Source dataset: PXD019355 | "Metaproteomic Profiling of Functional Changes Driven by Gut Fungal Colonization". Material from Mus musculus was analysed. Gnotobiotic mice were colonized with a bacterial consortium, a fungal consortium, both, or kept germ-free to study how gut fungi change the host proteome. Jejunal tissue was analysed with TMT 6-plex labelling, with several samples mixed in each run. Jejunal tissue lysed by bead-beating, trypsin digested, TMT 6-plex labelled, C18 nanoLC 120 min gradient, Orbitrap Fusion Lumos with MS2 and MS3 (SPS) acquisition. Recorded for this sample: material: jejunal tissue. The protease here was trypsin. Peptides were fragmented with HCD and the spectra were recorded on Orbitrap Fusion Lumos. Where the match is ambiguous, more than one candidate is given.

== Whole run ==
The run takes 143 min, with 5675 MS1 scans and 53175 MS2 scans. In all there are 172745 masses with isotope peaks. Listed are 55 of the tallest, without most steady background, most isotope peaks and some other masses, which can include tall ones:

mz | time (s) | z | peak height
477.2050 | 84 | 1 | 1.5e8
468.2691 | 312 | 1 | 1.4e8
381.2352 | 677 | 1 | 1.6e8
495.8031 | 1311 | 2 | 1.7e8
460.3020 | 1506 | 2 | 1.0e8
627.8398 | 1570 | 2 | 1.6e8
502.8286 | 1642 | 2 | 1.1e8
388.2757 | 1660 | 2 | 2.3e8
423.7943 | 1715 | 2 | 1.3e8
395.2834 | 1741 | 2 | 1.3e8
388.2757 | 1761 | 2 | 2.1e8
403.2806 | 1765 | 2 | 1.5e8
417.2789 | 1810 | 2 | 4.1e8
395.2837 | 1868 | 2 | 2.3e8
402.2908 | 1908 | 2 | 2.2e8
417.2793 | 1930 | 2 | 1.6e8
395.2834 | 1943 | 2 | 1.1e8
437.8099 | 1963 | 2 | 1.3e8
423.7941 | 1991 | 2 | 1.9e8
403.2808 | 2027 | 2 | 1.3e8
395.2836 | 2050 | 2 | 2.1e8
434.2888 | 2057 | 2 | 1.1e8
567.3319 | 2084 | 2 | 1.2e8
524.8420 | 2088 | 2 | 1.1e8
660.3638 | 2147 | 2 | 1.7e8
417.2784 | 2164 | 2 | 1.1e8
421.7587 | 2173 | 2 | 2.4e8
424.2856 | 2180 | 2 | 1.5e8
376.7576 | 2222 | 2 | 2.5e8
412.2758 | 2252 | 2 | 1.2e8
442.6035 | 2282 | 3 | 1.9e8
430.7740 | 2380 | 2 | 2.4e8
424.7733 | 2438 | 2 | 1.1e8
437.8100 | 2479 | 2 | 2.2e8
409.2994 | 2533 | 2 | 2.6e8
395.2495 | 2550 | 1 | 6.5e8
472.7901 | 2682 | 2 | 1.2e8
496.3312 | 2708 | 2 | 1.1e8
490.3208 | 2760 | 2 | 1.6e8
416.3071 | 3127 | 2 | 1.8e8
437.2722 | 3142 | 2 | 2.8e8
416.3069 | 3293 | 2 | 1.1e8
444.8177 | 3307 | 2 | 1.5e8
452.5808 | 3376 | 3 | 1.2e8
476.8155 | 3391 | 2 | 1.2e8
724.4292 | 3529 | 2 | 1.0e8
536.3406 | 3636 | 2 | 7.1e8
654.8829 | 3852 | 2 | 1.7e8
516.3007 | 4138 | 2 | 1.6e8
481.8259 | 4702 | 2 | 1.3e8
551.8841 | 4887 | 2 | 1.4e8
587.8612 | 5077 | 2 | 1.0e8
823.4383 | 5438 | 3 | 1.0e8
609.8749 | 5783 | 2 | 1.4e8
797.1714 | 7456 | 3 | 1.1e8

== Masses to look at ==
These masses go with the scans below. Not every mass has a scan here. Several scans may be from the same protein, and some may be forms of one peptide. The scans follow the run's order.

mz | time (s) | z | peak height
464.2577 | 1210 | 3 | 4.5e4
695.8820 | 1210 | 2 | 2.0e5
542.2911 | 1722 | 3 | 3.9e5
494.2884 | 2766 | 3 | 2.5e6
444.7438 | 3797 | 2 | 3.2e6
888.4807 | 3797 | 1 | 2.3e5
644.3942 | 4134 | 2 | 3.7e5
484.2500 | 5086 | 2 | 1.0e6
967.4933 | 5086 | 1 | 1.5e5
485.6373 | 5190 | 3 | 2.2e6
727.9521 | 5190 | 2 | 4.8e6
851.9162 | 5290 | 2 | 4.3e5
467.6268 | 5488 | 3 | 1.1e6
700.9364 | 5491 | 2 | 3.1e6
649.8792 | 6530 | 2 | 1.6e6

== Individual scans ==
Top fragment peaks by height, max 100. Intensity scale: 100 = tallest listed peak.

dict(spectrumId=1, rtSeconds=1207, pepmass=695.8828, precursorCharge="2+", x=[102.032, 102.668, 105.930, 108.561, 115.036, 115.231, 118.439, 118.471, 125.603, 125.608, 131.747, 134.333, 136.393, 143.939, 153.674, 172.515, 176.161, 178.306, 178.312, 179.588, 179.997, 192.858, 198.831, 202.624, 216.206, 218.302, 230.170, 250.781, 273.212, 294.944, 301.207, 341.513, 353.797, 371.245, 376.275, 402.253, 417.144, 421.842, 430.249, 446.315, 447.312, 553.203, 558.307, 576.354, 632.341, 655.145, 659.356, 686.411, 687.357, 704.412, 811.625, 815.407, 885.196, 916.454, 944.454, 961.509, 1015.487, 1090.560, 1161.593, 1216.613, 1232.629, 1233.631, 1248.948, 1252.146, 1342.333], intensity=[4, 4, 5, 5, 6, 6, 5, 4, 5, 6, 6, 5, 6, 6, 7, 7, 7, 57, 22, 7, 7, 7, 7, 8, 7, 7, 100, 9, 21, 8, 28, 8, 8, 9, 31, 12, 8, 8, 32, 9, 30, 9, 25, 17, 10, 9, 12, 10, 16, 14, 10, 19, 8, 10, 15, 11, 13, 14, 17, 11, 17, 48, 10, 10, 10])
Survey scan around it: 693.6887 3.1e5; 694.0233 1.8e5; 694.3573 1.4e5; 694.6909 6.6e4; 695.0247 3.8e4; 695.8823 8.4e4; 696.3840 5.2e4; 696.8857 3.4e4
Identified fragments: 376.275 (y1), 447.312 (y2), 576.354 (y3), 704.412 (y4), 961.509 (y6), 1090.560 (y7), 301.207 (b1), 430.249 (b2), 558.307 (b3), 815.407 (b5), 944.454 (b6), 1015.487 (b7), 273.212 (a1), 402.253 (a2), 916.454 (a6), 230.170 (cleaved tag)
Potential peptides:
1. (+229.16)-AEQEQEAK(+229.16) - firm, 99%
Protein: Ran-binding protein 3 (Ranbp3, Q9CT10)

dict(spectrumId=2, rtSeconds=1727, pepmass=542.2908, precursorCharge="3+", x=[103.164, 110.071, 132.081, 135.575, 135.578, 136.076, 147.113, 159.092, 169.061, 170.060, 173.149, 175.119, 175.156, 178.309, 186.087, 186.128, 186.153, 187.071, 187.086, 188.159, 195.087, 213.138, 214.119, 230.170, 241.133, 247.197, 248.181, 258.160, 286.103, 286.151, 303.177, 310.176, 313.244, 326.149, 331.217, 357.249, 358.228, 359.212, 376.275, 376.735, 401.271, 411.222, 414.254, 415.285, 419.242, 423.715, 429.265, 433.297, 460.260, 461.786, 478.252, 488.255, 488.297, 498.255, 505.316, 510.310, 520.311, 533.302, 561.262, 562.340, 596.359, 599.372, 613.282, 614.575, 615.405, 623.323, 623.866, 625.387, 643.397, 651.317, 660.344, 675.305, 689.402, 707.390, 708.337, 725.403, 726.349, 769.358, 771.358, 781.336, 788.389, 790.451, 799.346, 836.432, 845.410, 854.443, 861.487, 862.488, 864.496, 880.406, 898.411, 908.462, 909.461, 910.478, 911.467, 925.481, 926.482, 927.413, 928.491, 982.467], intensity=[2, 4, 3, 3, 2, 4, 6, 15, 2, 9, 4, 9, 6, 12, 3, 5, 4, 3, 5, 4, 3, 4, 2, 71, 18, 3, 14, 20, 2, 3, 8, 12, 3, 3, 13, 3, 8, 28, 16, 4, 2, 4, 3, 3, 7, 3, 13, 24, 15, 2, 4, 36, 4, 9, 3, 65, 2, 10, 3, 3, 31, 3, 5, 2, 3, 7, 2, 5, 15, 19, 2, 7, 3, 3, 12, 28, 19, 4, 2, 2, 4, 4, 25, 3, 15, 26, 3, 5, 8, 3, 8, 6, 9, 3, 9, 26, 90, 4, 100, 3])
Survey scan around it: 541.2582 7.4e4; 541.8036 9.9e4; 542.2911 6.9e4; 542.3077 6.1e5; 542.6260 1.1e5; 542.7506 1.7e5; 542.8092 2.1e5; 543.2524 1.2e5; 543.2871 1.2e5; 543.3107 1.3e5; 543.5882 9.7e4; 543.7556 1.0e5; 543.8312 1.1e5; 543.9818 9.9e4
Identified fragments: 175.119 (y1), 303.177 (y2), 561.262 (y4), 675.305 (y5), 788.389 (y6), 845.410 (y7), 982.467 (y8), 358.228 (b1), 429.265 (b2), 643.397 (b4), 419.242 (b6(2+)), 286.151 (y2-NH3), 771.358 (y6-NH3), 625.387 (b4-H2O), 401.271 (a2), 615.405 (a4), 110.071 (H immonium), 230.170 (cleaved tag)
Potential peptides:
1. (+229.16)-QALTHGLNEEQR - good, 90%
Protein: Importin-7 (Ipo7, Q9EPL8)

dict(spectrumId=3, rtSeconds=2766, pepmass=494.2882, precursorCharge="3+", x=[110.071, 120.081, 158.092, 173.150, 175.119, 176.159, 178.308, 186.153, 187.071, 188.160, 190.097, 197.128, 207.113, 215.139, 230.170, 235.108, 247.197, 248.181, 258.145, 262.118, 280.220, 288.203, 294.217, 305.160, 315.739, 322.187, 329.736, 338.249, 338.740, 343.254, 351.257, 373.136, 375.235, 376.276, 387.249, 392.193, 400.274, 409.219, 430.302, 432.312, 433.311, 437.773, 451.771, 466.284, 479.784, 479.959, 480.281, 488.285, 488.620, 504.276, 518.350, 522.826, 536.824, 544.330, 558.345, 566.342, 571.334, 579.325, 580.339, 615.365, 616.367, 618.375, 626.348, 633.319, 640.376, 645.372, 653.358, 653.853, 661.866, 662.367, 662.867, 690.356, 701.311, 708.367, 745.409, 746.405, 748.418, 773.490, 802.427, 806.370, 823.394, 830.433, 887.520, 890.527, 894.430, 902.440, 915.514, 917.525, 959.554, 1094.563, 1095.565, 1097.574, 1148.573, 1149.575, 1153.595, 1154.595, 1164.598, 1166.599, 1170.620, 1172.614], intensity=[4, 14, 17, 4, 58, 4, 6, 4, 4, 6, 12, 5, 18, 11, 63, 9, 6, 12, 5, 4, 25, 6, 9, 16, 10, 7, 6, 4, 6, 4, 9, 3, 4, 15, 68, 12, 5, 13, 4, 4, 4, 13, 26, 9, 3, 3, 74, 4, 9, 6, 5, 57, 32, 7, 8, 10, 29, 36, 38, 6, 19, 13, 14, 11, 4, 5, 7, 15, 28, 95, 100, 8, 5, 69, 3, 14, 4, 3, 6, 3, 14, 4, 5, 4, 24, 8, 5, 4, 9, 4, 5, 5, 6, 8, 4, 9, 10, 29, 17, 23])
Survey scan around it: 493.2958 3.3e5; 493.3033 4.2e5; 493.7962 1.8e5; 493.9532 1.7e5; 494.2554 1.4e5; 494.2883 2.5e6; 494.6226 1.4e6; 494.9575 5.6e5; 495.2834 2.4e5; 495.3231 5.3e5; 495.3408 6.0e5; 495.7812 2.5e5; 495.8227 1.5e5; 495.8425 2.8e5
Identified fragments: 175.119 (y1), 322.187 (y2), 409.219 (y3), 579.325 (y5), 708.367 (y6), 823.394 (y7), 894.430 (y8), 294.217 (b1(2+)), 329.736 (b2(2+)), 773.490 (b3), 387.249 (b3(2+)), 451.771 (b4(2+)), 959.554 (b5), 480.281 (b5(2+)), 536.824 (b6(2+)), 580.339 (b7(2+)), 158.092 (y1-NH3), 305.160 (y2-NH3), 392.193 (y3-NH3), 690.356 (y6-H2O), 806.370 (y7-NH3), 571.334 (b7-H2O(2+)), 488.285 (prec-H2O(3+)), 187.071 (internal AD), 207.113 (internal SF-CO), 235.108 (internal SF), 258.145 (internal GIS), 373.136 (internal ADEG), 120.081 (F immonium), 230.170 (cleaved tag)
Potential peptides:
1. (+229.16)-K(+229.16)ADEGISFR - firm, 99%
Protein: Peroxiredoxin-1 (Prdx1, P35700)

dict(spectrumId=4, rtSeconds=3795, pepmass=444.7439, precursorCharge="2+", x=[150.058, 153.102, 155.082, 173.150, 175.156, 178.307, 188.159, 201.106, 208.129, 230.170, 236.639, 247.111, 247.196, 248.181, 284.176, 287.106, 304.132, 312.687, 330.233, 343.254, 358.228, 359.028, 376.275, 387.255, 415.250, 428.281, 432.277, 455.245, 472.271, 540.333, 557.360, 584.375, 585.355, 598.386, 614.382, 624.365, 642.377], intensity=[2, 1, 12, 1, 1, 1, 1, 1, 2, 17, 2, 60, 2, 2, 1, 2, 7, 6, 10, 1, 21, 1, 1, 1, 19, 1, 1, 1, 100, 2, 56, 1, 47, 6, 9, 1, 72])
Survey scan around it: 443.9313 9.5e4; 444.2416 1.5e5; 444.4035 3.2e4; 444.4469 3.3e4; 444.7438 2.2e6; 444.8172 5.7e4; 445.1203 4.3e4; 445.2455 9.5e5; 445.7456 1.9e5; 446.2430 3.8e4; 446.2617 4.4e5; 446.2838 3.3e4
Identified fragments: 150.058 (y1), 247.111 (y2), 304.132 (y3), 358.228 (b1), 415.250 (b2), 472.271 (b3), 585.355 (b4), 642.377 (b5), 455.245 (b3-NH3), 624.365 (b5-H2O), 330.233 (a1), 387.255 (a2), 557.360 (a4), 614.382 (a5), 155.082 (internal GP), 230.170 (cleaved tag)
Potential peptides:
1. (+229.16)-QGGLGPM - firm, 99%
Protein: Peroxiredoxin-1 (Prdx1, P35700)

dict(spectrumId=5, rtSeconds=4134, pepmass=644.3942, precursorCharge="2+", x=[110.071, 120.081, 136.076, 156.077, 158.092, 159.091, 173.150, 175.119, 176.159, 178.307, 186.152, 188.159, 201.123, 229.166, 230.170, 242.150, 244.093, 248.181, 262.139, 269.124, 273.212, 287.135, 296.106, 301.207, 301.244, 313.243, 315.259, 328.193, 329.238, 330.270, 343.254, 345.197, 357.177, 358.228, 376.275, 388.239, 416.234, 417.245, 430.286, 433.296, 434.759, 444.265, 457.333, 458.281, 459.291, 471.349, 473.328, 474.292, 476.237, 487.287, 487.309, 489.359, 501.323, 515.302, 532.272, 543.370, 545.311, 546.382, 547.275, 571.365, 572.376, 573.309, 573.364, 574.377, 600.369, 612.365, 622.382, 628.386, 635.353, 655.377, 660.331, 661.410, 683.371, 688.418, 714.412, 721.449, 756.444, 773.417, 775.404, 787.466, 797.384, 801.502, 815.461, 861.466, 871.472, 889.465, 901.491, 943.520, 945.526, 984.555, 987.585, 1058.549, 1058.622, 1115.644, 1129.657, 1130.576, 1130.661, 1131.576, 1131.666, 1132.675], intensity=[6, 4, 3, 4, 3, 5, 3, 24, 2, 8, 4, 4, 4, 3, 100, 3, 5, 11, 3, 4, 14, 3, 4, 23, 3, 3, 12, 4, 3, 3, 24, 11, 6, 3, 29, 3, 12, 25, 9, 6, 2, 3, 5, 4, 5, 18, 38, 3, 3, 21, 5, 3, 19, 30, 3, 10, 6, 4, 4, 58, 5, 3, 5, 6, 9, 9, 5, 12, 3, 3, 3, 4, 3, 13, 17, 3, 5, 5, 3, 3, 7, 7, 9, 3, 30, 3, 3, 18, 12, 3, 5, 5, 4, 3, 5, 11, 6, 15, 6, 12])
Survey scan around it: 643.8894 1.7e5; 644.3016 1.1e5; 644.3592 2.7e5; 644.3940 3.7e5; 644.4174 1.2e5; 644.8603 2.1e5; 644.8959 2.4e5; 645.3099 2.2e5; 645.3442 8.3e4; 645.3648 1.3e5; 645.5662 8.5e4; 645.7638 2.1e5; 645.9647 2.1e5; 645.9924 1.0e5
Identified fragments: 376.275 (y1), 473.328 (y2), 574.377 (y3), 688.418 (y4), 801.502 (y5), 987.585 (y6), 301.207 (b1), 487.287 (b2), 600.369 (b3), 714.412 (b4), 815.461 (b5), 273.212 (a1), 459.291 (a2), 572.376 (a3), 787.466 (a5), 159.091 (W immonium), 230.170 (cleaved tag)
Potential peptides:
1. (+229.16)-AWINTPK(+229.16) - firm, 99%
Protein: Peroxiredoxin-1 (Prdx1, P35700)

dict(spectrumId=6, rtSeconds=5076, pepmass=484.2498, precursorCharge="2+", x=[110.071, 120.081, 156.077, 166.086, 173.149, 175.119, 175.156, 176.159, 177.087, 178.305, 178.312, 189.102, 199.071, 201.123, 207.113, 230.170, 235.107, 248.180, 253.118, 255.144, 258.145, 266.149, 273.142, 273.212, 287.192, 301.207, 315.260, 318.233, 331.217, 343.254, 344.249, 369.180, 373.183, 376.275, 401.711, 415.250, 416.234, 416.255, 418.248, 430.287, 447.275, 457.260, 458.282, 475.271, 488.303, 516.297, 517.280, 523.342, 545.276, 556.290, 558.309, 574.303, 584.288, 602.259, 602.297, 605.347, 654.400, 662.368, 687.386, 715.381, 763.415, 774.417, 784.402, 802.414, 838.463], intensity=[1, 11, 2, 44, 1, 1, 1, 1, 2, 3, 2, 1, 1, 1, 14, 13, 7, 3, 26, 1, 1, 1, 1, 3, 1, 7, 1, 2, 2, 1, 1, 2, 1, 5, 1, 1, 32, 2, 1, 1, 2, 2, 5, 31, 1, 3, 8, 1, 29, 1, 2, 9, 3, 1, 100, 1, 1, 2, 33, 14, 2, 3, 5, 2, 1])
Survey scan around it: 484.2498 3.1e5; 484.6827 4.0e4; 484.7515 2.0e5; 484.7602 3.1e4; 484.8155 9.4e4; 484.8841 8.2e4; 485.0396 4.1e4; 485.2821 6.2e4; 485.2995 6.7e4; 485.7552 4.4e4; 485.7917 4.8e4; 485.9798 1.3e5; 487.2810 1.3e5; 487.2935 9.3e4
Identified fragments: 166.086 (y1), 253.118 (y2), 301.207 (b1), 416.234 (b2), 545.276 (b3), 602.297 (b4), 715.381 (b5), 802.414 (b6), 235.107 (y2-H2O), 584.288 (b4-H2O), 784.402 (b6-H2O), 273.212 (a1), 517.280 (a3), 574.303 (a4), 687.386 (a5), 774.417 (a6), 201.123 (internal IS), 258.145 (internal GIS), 120.081 (F immonium), 230.170 (cleaved tag)
Potential peptides:
1. (+229.16)-ADEGISF - firm, 99%
Protein: Peroxiredoxin-1 (Prdx1, P35700)

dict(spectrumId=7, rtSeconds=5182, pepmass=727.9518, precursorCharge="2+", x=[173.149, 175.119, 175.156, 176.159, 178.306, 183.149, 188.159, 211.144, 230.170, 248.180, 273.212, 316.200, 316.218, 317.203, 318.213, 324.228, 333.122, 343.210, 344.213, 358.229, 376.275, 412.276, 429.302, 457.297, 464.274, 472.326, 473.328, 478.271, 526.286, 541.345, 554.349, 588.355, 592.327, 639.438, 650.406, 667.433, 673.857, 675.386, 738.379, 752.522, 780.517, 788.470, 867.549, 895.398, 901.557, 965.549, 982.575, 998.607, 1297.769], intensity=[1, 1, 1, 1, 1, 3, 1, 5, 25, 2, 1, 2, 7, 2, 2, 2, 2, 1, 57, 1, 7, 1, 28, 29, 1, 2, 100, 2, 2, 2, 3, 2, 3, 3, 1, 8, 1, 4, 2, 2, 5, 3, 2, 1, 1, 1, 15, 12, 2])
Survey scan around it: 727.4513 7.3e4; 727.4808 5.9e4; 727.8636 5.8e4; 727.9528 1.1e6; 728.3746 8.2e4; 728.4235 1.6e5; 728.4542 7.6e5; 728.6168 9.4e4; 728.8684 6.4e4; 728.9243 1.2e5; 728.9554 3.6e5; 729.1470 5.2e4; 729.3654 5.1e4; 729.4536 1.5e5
Identified fragments: 376.275 (y1), 473.328 (y2), 588.355 (y3), 675.386 (y4), 788.470 (y5), 901.557 (y6), 998.607 (y7), 344.213 (b1), 457.297 (b2), 554.349 (b3), 667.433 (b4), 780.517 (b5), 867.549 (b6), 982.575 (b7), 650.406 (b4-NH3), 965.549 (b7-NH3), 316.218 (a1), 429.302 (a2), 639.438 (a4), 752.522 (a5), 183.149 (internal IP-CO), 211.144 (internal IP), 324.228 (internal IPL), 526.286 (internal PLISD), 230.170 (cleaved tag)
Potential peptides:
1. (+229.16)-NIPLISDPK(+229.16) - firm, 99%
Protein: Peroxiredoxin-1 (Prdx1, P35700)

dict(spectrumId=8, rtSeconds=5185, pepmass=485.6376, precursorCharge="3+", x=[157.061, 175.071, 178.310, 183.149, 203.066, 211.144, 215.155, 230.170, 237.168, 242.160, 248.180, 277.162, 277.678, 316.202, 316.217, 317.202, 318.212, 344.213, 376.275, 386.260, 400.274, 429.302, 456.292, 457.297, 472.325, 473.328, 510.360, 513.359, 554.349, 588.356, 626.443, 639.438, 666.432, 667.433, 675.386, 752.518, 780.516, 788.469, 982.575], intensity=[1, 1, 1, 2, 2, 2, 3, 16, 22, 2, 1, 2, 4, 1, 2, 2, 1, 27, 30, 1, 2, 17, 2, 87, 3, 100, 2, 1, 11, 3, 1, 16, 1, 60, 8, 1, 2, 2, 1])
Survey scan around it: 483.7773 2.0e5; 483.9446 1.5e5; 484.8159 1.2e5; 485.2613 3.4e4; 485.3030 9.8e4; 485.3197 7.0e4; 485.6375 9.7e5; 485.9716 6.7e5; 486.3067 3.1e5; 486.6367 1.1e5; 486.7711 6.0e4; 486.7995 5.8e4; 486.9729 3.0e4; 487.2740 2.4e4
Same neutral mass as scan 7, in a different charge state and at about the same time. The peaks in common include that scan's b4, b5, b7, y1, y2, y3, y4 and y5.
Identified fragments: 376.275 (y1), 473.328 (y2), 237.168 (y2(2+)), 588.356 (y3), 675.386 (y4), 788.469 (y5), 344.213 (b1), 457.297 (b2), 554.349 (b3), 667.433 (b4), 780.516 (b5), 982.575 (b7), 316.217 (a1), 429.302 (a2), 639.438 (a4), 752.518 (a5), 175.071 (internal SD-CO), 183.149 (internal IP-CO), 203.066 (internal SD), 211.144 (internal IP), 230.170 (cleaved tag)
Potential peptides:
1. (+229.16)-NIPLISDPK(+229.16) - firm, 99%
Protein: Peroxiredoxin-1 (Prdx1, P35700)

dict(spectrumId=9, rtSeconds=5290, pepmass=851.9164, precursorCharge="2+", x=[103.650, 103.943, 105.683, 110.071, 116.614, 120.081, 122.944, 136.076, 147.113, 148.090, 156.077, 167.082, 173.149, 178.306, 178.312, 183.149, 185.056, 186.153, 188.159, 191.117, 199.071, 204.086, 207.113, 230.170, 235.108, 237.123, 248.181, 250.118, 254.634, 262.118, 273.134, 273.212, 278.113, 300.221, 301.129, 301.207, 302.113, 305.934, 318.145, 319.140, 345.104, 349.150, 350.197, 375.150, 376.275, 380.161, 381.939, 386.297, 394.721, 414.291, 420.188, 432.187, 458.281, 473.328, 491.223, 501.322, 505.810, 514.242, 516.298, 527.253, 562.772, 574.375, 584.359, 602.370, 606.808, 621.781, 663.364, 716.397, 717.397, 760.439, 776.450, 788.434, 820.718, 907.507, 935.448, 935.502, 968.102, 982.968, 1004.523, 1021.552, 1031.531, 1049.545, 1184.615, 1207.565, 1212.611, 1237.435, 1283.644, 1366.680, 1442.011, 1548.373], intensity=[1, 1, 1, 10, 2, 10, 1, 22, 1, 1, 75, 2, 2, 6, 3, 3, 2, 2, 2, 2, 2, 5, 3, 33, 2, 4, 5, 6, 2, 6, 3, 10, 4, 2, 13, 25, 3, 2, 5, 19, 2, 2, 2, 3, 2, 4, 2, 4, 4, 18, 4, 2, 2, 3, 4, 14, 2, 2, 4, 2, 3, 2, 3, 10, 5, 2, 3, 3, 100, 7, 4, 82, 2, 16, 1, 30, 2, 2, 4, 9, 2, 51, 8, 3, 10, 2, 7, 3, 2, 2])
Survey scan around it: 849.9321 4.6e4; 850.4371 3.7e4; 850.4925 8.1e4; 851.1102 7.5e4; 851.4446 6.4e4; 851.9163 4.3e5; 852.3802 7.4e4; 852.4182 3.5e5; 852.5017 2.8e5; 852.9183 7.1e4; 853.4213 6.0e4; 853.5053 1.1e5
Identified fragments: 156.077 (y1), 319.140 (y2), 420.188 (y3), 491.223 (y4), 301.207 (b1), 414.291 (b2), 501.322 (b3), 602.370 (b4), 717.397 (b5), 788.434 (b6), 935.502 (b7), 1049.545 (b8), 1212.611 (b9), 1283.644 (b10), 301.129 (y2-H2O), 584.359 (b4-H2O), 1031.531 (b8-H2O), 1366.680 (b11-H2O), 273.212 (a1), 386.297 (a2), 473.328 (a3), 574.375 (a4), 760.439 (a6), 907.507 (a7), 1021.552 (a8), 1184.615 (a9), 207.113 (internal YA-CO), 235.108 (internal YA), 250.118 (internal NY-CO), 262.118 (internal FN), 278.113 (internal NY), 349.150 (internal NYA), 375.150 (internal STDA), 110.071 (H immonium), 120.081 (F immonium), 136.076 (Y immonium), 230.170 (cleaved tag)
Potential peptides:
1. (+229.16)-ALSTDAFNYATYH - firm, 99%
Protein: Carboxypeptidase A1 (Cpa1, Q7TPZ8)

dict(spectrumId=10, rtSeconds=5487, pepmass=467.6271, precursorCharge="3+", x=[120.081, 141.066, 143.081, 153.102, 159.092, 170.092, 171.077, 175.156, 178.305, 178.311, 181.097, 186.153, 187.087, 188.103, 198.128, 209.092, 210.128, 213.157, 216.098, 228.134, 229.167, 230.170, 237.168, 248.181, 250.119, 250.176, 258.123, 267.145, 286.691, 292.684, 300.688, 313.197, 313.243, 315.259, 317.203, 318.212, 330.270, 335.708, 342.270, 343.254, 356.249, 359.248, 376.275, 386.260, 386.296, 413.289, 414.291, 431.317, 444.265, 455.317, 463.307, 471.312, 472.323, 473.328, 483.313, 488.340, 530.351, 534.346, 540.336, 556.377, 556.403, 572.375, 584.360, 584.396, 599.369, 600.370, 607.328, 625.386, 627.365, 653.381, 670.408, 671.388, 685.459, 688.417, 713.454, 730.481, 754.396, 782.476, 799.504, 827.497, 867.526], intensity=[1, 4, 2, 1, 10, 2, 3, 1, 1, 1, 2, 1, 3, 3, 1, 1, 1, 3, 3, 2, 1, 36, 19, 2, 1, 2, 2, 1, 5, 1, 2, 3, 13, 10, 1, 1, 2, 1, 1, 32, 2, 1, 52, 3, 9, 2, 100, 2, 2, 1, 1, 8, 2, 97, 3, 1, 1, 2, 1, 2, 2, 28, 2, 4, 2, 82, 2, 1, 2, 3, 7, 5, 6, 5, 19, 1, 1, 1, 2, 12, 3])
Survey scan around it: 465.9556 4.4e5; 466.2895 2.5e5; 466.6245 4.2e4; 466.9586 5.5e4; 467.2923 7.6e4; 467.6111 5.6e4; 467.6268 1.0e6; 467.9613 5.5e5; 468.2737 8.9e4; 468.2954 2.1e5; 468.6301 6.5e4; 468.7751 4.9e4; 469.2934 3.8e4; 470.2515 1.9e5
Against scan 5, this peptide measures about 113.09 Da heavier. Recurring here: scan 5's y1, y2 and y4. Shifted by that mass: that scan's b1 to 414.291 (b2 here), b2 to 600.370 (b3 here), b3 to 713.454 (b4 here), b4 to 827.497 (b5 here).
Identified fragments: 376.275 (y1), 473.328 (y2), 237.168 (y2(2+)), 688.417 (y4), 343.254 (b1), 414.291 (b2), 600.370 (b3), 713.454 (b4), 827.497 (b5), 359.248 (y1-NH3), 455.317 (y2-H2O), 670.408 (y4-H2O), 671.388 (y4-NH3), 335.708 (y4-H2O(2+)), 315.259 (a1), 386.296 (a2), 572.375 (a3), 685.459 (a4), 799.504 (a5), 188.103 (internal NT-CO), 216.098 (internal NT), 228.134 (internal IN), 258.123 (internal AW), 159.092 (W immonium), 230.170 (cleaved tag)
Potential peptides:
1. (+229.16)-LAWINTPK(+229.16) - firm, 99%
Protein: Peroxiredoxin-1 (Prdx1, P35700)

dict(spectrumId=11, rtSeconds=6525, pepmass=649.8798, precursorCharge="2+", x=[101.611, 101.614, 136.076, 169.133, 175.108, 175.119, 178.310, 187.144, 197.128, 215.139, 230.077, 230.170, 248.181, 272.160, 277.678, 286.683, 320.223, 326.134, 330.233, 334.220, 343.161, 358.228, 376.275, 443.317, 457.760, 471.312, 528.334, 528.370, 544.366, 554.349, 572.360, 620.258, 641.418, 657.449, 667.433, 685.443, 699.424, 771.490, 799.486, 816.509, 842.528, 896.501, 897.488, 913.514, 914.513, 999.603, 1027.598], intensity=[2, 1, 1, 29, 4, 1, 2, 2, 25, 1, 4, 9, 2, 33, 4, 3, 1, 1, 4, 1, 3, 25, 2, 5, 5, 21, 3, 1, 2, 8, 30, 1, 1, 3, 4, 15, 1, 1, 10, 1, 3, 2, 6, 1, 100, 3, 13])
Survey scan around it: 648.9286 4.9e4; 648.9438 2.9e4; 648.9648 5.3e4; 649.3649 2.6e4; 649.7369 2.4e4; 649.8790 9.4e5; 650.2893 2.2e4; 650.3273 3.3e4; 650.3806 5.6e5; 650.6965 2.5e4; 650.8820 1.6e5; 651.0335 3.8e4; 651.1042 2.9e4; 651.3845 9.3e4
Identified fragments: 175.108 (y2), 272.160 (y3), 358.228 (b1), 471.312 (b2), 572.360 (b3), 685.443 (b4), 799.486 (b5), 914.513 (b6), 1027.598 (b7), 554.349 (b3-H2O), 667.433 (b4-H2O), 896.501 (b6-H2O), 897.488 (b6-NH3), 330.233 (a1), 443.317 (a2), 544.366 (a3), 657.449 (a4), 771.490 (a5), 999.603 (a7), 169.133 (internal PV-CO), 187.144 (internal IT-CO), 197.128 (internal PV), 215.139 (internal IT), 230.077 (internal ND), 343.161 (internal IND), 230.170 (cleaved tag)
Potential peptides:
1. (+229.16)-QITINDLPVG - good, 85%
2. (+229.16)-QITLNDLPVG - speculative, 10%
Protein: Peroxiredoxin-1 (Prdx1, P35700) (or a close relative)

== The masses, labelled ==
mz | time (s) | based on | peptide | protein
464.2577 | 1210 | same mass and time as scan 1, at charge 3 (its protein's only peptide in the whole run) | (+229.16)-AEQEQEAK(+229.16) | Ranbp3 (rests on one peptide)
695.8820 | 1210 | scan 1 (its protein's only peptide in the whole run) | (+229.16)-AEQEQEAK(+229.16) | Ranbp3 (rests on one peptide)
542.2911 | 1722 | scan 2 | (+229.16)-QALTHGLNEEQR | Ipo7
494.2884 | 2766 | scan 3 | (+229.16)-K(+229.16)ADEGISFR | Prdx1
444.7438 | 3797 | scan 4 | (+229.16)-QGGLGPM | Prdx1
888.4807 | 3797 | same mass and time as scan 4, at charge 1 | (+229.16)-QGGLGPM | Prdx1
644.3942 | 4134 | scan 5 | (+229.16)-AWINTPK(+229.16) | Prdx1
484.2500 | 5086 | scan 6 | (+229.16)-ADEGISF | Prdx1
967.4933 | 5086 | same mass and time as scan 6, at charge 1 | (+229.16)-ADEGISF | Prdx1
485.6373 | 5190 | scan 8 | (+229.16)-NIPLISDPK(+229.16) | Prdx1
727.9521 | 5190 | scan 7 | (+229.16)-NIPLISDPK(+229.16) | Prdx1
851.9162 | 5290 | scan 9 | (+229.16)-ALSTDAFNYATYH | Cpa1
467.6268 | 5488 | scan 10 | (+229.16)-LAWINTPK(+229.16) | Prdx1
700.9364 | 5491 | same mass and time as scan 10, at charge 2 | (+229.16)-LAWINTPK(+229.16) | Prdx1
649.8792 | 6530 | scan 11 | (+229.16)-QITINDLPVG | Prdx1 (or a close relative)

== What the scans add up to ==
- Scans 3, 4, 5, 6, 7, 8, 10 and 11: 7 peptides of Peroxiredoxin-1 (Prdx1, P35700). These scans cover residues 85-92, 94-109, 120-128 and 141-150 of its 199 residues. 1 of the peptides could also come from a close relative.